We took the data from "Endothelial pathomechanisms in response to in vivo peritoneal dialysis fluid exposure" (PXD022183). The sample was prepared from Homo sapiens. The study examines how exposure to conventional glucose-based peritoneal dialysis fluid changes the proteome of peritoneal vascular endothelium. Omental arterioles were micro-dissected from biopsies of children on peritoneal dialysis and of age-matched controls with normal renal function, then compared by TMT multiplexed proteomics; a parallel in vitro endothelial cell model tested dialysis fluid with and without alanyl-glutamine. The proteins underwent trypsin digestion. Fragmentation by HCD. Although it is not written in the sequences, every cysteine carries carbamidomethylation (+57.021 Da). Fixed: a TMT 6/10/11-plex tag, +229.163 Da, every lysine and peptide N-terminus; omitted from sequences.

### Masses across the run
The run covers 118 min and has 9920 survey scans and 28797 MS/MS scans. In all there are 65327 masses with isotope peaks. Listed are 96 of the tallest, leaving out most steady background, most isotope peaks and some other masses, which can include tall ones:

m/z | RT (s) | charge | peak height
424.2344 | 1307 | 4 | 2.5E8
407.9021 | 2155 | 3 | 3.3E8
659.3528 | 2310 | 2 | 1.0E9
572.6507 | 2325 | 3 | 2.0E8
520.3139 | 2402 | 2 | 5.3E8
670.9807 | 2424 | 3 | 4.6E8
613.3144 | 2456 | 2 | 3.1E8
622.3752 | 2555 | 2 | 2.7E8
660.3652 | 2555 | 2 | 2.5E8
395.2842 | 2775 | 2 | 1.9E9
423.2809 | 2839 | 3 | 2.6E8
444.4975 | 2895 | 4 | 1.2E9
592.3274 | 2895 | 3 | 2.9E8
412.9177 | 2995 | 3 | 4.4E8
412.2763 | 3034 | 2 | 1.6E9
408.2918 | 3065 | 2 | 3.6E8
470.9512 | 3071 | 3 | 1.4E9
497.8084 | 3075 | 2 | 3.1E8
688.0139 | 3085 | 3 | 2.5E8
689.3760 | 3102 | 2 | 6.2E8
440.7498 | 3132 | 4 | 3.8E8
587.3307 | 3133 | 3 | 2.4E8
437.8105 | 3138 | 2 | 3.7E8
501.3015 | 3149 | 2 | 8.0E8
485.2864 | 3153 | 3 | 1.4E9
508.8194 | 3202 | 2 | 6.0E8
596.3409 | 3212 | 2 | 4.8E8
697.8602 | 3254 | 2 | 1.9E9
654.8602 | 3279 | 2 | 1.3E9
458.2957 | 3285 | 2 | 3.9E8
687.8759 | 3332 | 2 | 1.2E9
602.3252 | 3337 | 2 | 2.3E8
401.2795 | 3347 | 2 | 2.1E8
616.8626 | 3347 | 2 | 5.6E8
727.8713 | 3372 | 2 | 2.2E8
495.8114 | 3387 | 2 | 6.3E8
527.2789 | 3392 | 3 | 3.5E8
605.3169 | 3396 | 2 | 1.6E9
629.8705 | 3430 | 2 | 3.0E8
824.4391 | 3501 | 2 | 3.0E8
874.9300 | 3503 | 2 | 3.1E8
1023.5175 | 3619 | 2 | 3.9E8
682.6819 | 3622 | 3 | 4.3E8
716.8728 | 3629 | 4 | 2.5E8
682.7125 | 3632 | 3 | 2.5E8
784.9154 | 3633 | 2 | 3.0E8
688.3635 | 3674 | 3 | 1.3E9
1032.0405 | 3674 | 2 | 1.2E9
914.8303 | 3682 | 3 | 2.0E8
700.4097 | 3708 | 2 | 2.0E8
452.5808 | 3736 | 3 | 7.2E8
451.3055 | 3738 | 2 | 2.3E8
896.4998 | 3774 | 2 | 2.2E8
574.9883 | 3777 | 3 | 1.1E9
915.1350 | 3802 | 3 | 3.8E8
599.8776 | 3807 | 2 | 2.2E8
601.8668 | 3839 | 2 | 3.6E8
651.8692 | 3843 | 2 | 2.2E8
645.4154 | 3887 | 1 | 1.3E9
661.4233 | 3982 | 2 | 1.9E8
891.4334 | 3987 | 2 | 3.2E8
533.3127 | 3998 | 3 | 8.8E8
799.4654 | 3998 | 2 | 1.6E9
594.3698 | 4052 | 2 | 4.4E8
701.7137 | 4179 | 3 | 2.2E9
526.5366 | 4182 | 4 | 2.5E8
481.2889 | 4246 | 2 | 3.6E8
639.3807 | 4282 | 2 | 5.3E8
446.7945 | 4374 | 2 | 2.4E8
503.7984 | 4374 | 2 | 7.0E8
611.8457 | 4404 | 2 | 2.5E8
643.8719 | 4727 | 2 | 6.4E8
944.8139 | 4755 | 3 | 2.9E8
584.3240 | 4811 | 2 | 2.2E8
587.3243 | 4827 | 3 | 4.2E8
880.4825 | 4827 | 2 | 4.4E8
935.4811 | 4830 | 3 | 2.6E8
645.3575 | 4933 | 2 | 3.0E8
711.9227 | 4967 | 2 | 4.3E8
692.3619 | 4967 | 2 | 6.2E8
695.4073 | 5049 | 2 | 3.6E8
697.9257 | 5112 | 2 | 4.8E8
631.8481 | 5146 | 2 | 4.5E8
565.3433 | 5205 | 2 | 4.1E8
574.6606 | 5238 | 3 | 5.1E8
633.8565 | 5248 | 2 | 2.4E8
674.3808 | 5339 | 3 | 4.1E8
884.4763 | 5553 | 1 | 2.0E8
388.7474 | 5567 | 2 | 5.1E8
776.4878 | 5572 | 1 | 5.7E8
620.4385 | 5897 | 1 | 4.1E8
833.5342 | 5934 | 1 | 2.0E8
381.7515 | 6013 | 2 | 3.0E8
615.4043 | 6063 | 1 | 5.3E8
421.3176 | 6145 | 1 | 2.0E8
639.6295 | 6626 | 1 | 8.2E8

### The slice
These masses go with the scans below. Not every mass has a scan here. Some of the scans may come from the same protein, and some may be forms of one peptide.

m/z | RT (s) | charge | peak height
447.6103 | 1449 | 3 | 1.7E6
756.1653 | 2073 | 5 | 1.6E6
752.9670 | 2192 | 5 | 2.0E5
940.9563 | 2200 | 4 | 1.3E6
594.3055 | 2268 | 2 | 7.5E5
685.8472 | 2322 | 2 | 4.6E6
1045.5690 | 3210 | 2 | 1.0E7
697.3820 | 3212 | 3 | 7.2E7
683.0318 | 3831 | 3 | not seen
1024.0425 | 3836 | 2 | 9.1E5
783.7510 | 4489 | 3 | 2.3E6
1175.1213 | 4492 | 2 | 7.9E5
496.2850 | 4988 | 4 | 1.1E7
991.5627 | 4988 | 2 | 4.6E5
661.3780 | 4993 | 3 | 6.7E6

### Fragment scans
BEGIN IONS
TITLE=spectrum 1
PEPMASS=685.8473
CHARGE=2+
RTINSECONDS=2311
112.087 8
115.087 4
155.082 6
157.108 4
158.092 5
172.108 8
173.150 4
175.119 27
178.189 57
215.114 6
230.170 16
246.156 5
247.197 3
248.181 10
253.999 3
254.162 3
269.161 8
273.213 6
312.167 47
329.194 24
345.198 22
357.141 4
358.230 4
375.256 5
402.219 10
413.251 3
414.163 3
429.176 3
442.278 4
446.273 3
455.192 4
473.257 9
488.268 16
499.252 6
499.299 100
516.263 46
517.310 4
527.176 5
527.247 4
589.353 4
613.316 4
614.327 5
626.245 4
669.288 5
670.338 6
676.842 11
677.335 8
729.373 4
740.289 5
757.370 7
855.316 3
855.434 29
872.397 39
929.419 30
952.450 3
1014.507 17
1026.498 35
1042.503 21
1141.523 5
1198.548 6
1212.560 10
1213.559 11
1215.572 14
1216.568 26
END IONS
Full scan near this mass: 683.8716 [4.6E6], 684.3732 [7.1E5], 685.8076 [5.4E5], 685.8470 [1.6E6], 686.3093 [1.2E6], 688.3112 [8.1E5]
Best candidate: DGNPGSDGLPGR
Confidence in the match: 0.99
Peak identities: R-NH3 immonium 112.087, internal PG 155.082, y1-H2O 157.108, y1-NH3 158.092, y1 175.119, y2-NH3 215.114, intact tag 230.170, y3-NH3 312.167, y3 329.194, b1 345.198, internal PGSD 357.141, b2 402.219, internal PGSDG 414.163, y4 442.278, a3 488.268, y5 499.299, b3 516.263, internal PGSDGL 527.247, b4 613.316, y6 614.327, b5 670.338, precursor-H2O 2+ 676.842, precursor-NH3 2+ 677.335, a6 729.373, b6 757.370, y9 855.434, b7 872.397, b8 929.419, y10-NH3 952.450, a9 1014.507, y11 1026.498, b9 1042.503

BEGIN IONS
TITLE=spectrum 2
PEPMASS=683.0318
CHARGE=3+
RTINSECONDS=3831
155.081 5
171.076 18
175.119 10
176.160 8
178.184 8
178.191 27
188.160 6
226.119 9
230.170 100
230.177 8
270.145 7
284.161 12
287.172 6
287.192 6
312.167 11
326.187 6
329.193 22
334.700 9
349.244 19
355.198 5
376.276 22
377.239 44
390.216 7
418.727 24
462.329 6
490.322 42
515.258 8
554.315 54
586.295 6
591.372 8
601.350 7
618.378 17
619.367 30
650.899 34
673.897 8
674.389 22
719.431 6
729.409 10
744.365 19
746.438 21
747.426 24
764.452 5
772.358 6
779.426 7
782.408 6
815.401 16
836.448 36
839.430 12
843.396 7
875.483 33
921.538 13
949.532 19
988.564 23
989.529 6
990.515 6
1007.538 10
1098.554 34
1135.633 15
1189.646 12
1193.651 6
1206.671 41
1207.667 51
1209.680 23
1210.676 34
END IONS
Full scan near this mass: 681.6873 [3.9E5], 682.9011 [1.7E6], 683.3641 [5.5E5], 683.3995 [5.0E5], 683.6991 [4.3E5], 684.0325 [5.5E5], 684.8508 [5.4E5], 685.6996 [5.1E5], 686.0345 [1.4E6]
Best candidate: GPP(ox)GPQGLP(ox)GLAGTAGEPGR
Confidence in the match: 0.70
Peak identities: y1 175.119, intact tag 230.170, internal GLP(ox) 284.161, b1 287.192, y3-NH3 312.167, y3 329.193, internal P(ox)GLA 355.198, y5 515.258, b4 554.315, y6 586.295, y8 744.365, b6 779.426, y9 815.401, b7 836.448, a8 921.538, b8 949.532, y12 1098.554

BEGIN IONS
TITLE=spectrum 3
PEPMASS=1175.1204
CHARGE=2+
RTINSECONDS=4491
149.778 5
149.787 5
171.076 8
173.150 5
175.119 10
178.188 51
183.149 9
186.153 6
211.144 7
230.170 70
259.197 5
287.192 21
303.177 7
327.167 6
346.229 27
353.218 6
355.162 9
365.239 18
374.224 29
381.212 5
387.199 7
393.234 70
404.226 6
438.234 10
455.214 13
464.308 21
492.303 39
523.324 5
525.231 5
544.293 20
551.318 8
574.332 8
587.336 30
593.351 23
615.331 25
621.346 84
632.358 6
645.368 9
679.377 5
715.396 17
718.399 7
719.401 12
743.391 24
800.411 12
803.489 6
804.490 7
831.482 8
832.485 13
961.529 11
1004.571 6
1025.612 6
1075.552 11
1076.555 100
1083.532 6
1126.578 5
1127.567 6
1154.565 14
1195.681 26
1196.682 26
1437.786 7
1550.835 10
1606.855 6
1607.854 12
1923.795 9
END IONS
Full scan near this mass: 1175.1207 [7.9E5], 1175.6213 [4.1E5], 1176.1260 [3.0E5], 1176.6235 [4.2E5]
Best candidate: GSP(ox)GAQGP(ox)P(ox)GAP(ox)GPLGIAGITGAR
Confidence in the match: 0.75
Peak identities: y1 175.119, intact tag 230.170, a1 259.197, b1 287.192, y3 303.177, a2 346.229, internal P(ox)P(ox)GA 355.162, b2 374.224, internal P(ox)GPL 381.212, y4-NH3 387.199, y4 404.226, internal P(ox)GPLG 438.234, internal P(ox)P(ox)GAP(ox)G 525.231, b4 544.293, internal P(ox)GPLGI 551.318, y6 574.332, a5 587.336, b5 615.331, y7 645.368, a6 715.396, b6 743.391, b7 800.411, y11 1025.612, b10 1083.532, a11 1126.578, b11 1154.565, y13 1195.681, y13 isotope 1196.682, y18 1606.855

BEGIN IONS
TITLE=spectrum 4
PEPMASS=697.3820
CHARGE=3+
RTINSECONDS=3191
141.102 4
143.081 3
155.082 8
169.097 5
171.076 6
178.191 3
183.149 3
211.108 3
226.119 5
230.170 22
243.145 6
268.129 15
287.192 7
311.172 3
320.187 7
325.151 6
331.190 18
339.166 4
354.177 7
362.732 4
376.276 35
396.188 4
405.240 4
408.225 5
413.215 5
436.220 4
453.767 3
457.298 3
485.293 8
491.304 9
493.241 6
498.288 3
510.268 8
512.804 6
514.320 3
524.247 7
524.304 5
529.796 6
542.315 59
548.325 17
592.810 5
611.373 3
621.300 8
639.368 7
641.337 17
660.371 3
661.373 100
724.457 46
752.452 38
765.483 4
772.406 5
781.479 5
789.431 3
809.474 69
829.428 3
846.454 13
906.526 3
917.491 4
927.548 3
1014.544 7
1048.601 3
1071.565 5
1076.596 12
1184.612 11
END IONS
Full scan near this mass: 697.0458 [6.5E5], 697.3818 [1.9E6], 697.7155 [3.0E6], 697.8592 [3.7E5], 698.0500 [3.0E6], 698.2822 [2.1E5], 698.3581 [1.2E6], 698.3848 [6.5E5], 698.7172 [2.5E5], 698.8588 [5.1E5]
Best candidate: GPTGPIGPP(ox)GPAGQP(ox)GDK
Confidence in the match: 0.90
Peak identities: internal PA-CO 141.102, internal P(ox)G-CO 143.081, internal GP 155.082, internal PA 169.097, internal P(ox)G 171.076, internal PP(ox) 211.108, internal GPA 226.119, intact tag 230.170, internal GPP(ox) 268.129, b1 287.192, internal GPP(ox)G 325.151, y4 2+ 331.190, internal P(ox)GPA 339.166, internal PAGQ 354.177, y1 376.276, internal P(ox)GPAG 396.188, internal PP(ox)GPA 436.220, a3 457.298, b3 485.293, y2 491.304, internal PP(ox)GPAG 493.241, a4 514.320, internal P(ox)GPAGQ 524.247, b4-H2O 524.304, b4 542.315, y3 548.325, y10 2+ 592.810, a5 611.373, b5 639.368, y11 2+ 641.337, y4 661.373, a6 724.457, b6 752.452, y5-NH3 772.406, a7 781.479, y5 789.431, b7 809.474, y6-NH3 829.428, y6 846.454, b8 906.526, y7 917.491, y8 1014.544, a10 1048.601, y9 1071.565, b10 1076.596, y10 1184.612

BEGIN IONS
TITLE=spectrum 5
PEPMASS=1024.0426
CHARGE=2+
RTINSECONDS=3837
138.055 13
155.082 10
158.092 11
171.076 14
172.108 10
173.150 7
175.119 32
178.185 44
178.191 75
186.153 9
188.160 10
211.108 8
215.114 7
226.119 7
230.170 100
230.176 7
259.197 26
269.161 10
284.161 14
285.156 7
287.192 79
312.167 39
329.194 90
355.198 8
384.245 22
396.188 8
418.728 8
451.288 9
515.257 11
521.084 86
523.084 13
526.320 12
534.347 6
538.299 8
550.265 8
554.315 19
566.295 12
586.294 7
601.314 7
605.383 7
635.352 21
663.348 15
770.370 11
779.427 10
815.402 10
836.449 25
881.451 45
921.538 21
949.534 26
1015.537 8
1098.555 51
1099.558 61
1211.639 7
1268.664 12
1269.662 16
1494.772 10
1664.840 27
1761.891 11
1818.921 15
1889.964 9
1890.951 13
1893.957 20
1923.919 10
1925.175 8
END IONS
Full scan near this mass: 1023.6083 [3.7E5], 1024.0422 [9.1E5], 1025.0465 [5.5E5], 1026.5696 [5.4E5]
Best candidate: GPP(ox)GPQGLP(ox)GLAGTAGEPGR
Confidence in the match: 0.75
Peak identities: y1-NH3 158.092, y1 175.119, y2-NH3 215.114, intact tag 230.170, a1 259.197, internal GLP(ox) 284.161, b1 287.192, y3-NH3 312.167, y3 329.194, internal P(ox)GLA 355.198, b2 384.245, internal P(ox)GPQ 396.188, y5 515.257, a4 526.320, internal PP(ox)GPQG 550.265, b4 554.315, internal P(ox)GPQGL 566.295, y6 586.294, b6 779.427, y9 815.402, b7 836.449, a8 921.538, b8 949.534, precursor-NH3 2+ 1015.537, y12 1098.555, y12 isotope 1099.558, y13 1211.639, y14 1268.664, y14 isotope 1269.662

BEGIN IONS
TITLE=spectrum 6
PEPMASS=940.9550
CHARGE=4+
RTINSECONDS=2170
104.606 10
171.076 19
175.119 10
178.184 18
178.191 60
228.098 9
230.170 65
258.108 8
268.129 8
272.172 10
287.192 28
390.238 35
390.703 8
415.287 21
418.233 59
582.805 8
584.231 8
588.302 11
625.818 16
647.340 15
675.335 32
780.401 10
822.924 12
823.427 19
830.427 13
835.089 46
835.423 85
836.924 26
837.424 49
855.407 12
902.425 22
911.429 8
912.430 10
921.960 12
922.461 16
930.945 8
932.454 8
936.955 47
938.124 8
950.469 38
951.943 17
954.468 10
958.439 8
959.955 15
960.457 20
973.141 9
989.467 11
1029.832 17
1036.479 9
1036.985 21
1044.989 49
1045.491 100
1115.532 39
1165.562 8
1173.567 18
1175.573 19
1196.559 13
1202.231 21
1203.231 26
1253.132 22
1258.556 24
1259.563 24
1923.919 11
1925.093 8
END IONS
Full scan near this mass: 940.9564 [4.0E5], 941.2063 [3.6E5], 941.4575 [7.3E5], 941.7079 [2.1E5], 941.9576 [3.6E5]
Best candidate: GMP(ox)GSP(ox)GGPGSDGKP(ox)GPP(ox)GSQGESGRP(ox)GPP(ox)GPSGPR
Confidence in the match: 0.35
Peak identities: y1 175.119, internal P(ox)GG 228.098, intact tag 230.170, internal P(ox)GS 258.108, internal P(ox)GP 268.129, y2 272.172, b1 287.192, a2 390.238, y8 2+ 390.703, b2 418.233, b4 588.302, y13 2+ 625.818, a5 647.340, b5 675.335, y8 780.401, y24 3+ 835.089, y24 3+ isotope 835.423, b14 2+ 836.924, y9 837.424, b8 902.425, y19 2+ 911.429, b16 2+ 921.960, b16 2+ isotope 922.461, y10-H2O 932.454, y10 950.469, y20 2+ 959.955, y20 2+ isotope 960.457, y22-NH3 2+ 1036.479, y22-NH3 2+ isotope 1036.985, y22 2+ 1044.989, y22 2+ isotope 1045.491, b12 1258.556, b12 isotope 1259.563

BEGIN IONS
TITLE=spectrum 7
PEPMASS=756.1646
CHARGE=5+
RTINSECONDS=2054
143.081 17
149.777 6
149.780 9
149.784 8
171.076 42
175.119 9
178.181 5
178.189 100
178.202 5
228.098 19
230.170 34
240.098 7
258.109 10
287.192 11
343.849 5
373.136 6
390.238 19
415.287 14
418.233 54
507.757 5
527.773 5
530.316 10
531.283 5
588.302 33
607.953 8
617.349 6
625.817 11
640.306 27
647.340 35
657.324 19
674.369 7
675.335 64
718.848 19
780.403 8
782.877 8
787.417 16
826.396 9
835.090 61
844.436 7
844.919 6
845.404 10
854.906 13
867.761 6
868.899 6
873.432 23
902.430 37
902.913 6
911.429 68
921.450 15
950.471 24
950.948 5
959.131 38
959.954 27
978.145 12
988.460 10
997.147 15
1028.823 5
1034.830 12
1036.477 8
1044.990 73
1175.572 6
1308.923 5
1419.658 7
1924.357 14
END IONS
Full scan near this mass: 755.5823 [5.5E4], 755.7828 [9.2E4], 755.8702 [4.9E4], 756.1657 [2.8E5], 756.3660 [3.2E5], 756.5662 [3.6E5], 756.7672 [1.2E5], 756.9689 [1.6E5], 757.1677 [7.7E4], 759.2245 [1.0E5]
Best candidate: GMP(ox)GSP(ox)GGP(ox)GSDGKP(ox)GPP(ox)GSQGESGRP(ox)GP(ox)PGPSGPR
Confidence in the match: 0.75
Peak identities: internal P(ox)G-CO 143.081, internal P(ox)G 171.076, y1 175.119, internal P(ox)GG 228.098, intact tag 230.170, internal P(ox)GS-H2O 240.098, internal P(ox)GS 258.109, b1 287.192, internal P(ox)GSD 373.136, a2 390.238, internal GK 415.287, b2 418.233, internal DGK 530.316, b3 531.283, b4 588.302, y19 3+ 607.953, internal SDGK 617.349, y13 2+ 625.817, y20 3+ 640.306, a5 647.340, b5-H2O 657.324, b5 675.335, y15 2+ 718.848, y8 780.403, y16 2+ 782.877, internal P(ox)GSDGK 787.417, y17 2+ 826.396, y24 3+ 835.090, b14 2+ 844.919, b7 845.404, y18 2+ 854.906, y25 3+ 873.432, b8 902.430, y19-NH3 2+ 902.913, y19 2+ 911.429, y27 3+ 921.450, y10 950.471, y20-H2O 2+ 950.948, y28 3+ 959.131, y20 2+ 959.954, y29 3+ 978.145, y21 2+ 988.460, y30 3+ 997.147, y31 3+ 1034.830, y22-NH3 2+ 1036.477, y22 2+ 1044.990, y15-NH3 1419.658

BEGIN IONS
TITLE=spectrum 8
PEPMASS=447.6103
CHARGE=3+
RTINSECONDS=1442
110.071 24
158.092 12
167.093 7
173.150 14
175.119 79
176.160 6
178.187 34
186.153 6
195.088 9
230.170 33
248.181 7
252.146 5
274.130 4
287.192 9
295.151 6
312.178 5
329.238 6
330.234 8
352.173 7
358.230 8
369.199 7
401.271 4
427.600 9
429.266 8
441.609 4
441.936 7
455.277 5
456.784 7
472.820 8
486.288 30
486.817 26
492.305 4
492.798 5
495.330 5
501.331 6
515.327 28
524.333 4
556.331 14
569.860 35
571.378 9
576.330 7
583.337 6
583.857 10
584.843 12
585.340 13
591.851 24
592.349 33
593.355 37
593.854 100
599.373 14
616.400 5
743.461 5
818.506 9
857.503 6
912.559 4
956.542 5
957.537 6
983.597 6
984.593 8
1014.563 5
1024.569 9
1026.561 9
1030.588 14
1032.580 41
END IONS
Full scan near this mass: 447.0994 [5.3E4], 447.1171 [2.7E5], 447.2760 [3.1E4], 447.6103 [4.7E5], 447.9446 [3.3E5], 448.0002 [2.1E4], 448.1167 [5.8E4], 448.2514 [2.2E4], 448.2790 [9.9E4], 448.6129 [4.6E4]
Best candidate: not identified

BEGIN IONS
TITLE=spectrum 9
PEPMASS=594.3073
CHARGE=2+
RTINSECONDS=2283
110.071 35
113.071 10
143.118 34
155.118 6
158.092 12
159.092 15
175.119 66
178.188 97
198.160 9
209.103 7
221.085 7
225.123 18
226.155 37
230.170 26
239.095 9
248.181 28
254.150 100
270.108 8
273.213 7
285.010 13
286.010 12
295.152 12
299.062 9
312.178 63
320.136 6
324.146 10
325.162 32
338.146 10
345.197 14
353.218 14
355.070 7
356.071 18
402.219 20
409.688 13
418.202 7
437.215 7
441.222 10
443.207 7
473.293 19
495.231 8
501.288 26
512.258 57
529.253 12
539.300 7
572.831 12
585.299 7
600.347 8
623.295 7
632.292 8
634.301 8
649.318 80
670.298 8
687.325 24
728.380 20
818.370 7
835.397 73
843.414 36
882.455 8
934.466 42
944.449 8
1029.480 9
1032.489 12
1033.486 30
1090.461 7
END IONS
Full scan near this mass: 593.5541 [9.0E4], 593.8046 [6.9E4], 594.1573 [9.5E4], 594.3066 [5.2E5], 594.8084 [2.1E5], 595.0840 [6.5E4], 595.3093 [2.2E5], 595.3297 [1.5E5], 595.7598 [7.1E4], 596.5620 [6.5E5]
Best candidate: DGVP(ox)GGPGMR
Confidence in the match: 0.70
Peak identities: y1-NH3 158.092, y1 175.119, intact tag 230.170, b1 345.197, b2 402.219, y4-NH3 443.207, a3 473.293, b3 501.288, precursor-H2O 2+ 585.299, y7-NH3 670.298, y7 687.325, b6 728.380, y9 843.414, b8 882.455

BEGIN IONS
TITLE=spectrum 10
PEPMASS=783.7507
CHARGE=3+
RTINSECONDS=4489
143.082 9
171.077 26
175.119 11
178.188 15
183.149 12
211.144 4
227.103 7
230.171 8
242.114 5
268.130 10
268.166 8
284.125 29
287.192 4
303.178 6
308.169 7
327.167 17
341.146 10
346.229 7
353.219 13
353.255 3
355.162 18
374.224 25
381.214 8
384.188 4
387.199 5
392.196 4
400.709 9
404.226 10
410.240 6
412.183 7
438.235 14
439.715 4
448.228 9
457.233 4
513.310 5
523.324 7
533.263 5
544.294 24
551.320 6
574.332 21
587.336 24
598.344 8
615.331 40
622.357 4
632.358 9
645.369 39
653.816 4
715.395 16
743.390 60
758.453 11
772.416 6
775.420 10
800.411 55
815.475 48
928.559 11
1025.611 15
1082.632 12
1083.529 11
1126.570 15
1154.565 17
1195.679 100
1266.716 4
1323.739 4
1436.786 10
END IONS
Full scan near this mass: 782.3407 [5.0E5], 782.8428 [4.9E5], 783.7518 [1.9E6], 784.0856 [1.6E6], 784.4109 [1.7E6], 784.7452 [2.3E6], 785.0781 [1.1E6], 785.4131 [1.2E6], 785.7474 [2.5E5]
Best candidate: GSP(ox)GAQGP(ox)P(ox)GAP(ox)GPLGIAGITGAR
Confidence in the match: 0.75
Peak identities: internal P(ox)G-CO 143.082, internal P(ox)G 171.077, y1 175.119, internal PL-CO 183.149, internal PL 211.144, internal P(ox)P(ox) 227.103, intact tag 230.171, internal P(ox)GA 242.114, internal P(ox)GP 268.130, internal GPL 268.166, internal GP(ox)P(ox) 284.125, b1 287.192, y3 303.178, internal GP(ox)P(ox)G 341.146, a2 346.229, internal P(ox)P(ox)GA 355.162, b2 374.224, internal P(ox)GPL 381.214, y4-NH3 387.199, y4 404.226, internal QGP(ox)P(ox) 412.183, internal P(ox)GPLG 438.235, y11 2+ 513.310, b4 544.294, internal P(ox)GPLGI 551.320, y6 574.332, a5 587.336, y13 2+ 598.344, b5 615.331, y7 645.369, a6 715.395, b6 743.390, y8 758.453, a7 772.416, y17 2+ 775.420, b7 800.411, y9 815.475, y10 928.559, y11 1025.611, y12 1082.632, b10 1083.529, a11 1126.570, b11 1154.565, y13 1195.679, y14 1266.716, y15 1323.739, y16 1436.786

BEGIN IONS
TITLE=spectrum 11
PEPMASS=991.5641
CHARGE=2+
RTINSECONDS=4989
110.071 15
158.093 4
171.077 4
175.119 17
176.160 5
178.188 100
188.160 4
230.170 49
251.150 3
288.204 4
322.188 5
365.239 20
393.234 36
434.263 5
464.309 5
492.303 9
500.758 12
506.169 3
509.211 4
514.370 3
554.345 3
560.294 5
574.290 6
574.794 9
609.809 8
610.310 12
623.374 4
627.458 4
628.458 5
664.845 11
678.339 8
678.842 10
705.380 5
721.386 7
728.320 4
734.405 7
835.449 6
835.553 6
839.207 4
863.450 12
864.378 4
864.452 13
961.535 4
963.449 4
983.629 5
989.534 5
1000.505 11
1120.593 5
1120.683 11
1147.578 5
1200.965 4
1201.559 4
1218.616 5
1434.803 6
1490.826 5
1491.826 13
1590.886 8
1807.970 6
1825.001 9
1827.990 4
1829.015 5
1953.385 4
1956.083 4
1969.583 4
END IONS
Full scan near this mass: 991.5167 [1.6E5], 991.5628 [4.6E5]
Best candidate: YVGGQEHFAHLLILR
Confidence in the match: 0.99
Peak identities: H immonium 110.071, y1-NH3 158.093, y1 175.119, intact tag 230.170, y2 288.204, internal AHL 322.188, a1 365.239, b1 393.234, a2 464.309, b2 492.303, b7 2+ 500.758, y4 514.370, b8 2+ 574.290, b9 2+ 609.809, y5 627.458, b10 2+ 678.339, b10 2+ isotope 678.842, b5 734.405, a6 835.449, y7 835.553, b6 863.450, b6 isotope 864.452, b7 1000.505, b8 1147.578, b9 1218.616, y13 1490.826

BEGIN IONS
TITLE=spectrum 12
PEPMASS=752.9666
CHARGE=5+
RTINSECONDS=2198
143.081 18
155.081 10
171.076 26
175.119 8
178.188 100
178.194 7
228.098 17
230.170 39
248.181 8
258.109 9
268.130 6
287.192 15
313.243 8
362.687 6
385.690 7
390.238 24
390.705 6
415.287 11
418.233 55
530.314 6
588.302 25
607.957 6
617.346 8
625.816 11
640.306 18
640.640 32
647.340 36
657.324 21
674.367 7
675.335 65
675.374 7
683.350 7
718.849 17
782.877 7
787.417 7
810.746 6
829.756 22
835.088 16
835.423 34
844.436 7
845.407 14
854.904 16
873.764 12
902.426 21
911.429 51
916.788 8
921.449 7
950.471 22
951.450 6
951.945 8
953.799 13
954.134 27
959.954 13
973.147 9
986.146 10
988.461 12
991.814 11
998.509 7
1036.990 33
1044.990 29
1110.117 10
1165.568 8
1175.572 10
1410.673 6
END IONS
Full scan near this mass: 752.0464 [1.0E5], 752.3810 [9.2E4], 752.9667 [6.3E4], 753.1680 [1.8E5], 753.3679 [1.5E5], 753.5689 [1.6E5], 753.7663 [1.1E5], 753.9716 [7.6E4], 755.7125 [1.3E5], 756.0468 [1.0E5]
Best candidate: GMP(ox)GSP(ox)GGPGSDGKP(ox)GPP(ox)GSQGESGRP(ox)GPP(ox)GPSGPR
Confidence in the match: 0.35
Other contenders: GMP(ox)GSP(ox)GGP(ox)GSDGKPGPP(ox)GSQGESGRP(ox)GPP(ox)GPSGPR, probability 0.30
The doubt is over which residue is modified.
Peak identities, taking the likeliest candidate: internal P(ox)G-CO 143.081, internal GP 155.081, internal P(ox)G 171.076, y1 175.119, internal P(ox)GG 228.098, intact tag 230.170, internal P(ox)GS 258.109, internal P(ox)GP 268.130, b1 287.192, a2 390.238, y8 2+ 390.705, internal GK 415.287, b2 418.233, internal DGK 530.314, b4 588.302, y19 3+ 607.957, internal SDGK 617.346, y13 2+ 625.816, y20 3+ 640.306, y20 3+ isotope 640.640, a5 647.340, b5-H2O 657.324, b5 675.335, y7 683.350, y15 2+ 718.849, y16 2+ 782.877, y24 3+ 835.088, y24 3+ isotope 835.423, b7 845.407, y18 2+ 854.904, b8 902.426, y19 2+ 911.429, y27 3+ 921.449, y10 950.471, y20-NH3 2+ 951.450, y20-NH3 2+ isotope 951.945, y28 3+ 953.799, y28 3+ isotope 954.134, y20 2+ 959.954, y21 2+ 988.461, y30 3+ 991.814, y22 2+ 1044.990

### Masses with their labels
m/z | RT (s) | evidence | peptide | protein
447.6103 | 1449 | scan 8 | unknown | -
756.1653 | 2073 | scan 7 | GMP(ox)GSP(ox)GGP(ox)GSDGKP(ox)GPP(ox)GSQGESGRP(ox)GP(ox)PGPSGPR (uncertain) | COL3A1, if the peptide is right
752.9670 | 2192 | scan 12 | GMP(ox)GSP(ox)GGPGSDGKP(ox)GPP(ox)GSQGESGRP(ox)GPP(ox)GPSGPR (only a guess) | COL3A1, if the peptide is right
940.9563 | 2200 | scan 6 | GMP(ox)GSP(ox)GGPGSDGKP(ox)GPP(ox)GSQGESGRP(ox)GPP(ox)GPSGPR (only a guess) | COL3A1, if the peptide is right
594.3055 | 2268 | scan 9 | DGVP(ox)GGPGMR (uncertain) | COL3A1, if the peptide is right
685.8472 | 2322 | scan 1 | DGNPGSDGLPGR | COL3A1
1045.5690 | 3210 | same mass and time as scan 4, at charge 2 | GPTGPIGPP(ox)GPAGQP(ox)GDK | COL3A1
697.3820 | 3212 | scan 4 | GPTGPIGPP(ox)GPAGQP(ox)GDK | COL3A1
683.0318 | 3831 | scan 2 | GPP(ox)GPQGLP(ox)GLAGTAGEPGR (uncertain) | COL3A1, if the peptide is right
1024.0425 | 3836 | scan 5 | GPP(ox)GPQGLP(ox)GLAGTAGEPGR (uncertain) | COL3A1, if the peptide is right
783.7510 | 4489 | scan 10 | GSP(ox)GAQGP(ox)P(ox)GAP(ox)GPLGIAGITGAR (uncertain) | COL3A1, if the peptide is right
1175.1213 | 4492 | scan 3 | GSP(ox)GAQGP(ox)P(ox)GAP(ox)GPLGIAGITGAR (uncertain) | COL3A1, if the peptide is right
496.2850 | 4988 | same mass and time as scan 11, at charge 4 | YVGGQEHFAHLLILR | ORM1
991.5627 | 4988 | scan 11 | YVGGQEHFAHLLILR | ORM1
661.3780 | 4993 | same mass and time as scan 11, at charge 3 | YVGGQEHFAHLLILR | ORM1

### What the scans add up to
- Scans 1 and 4: 2 peptides of Collagen alpha-1(III) chain (COL3A1, P02461). These scans cover residues 762-779 and 1013-1024 of its 1466 residues. Scans 2, 3, 5, 6, 7, 9, 10 and 12 may belong here too.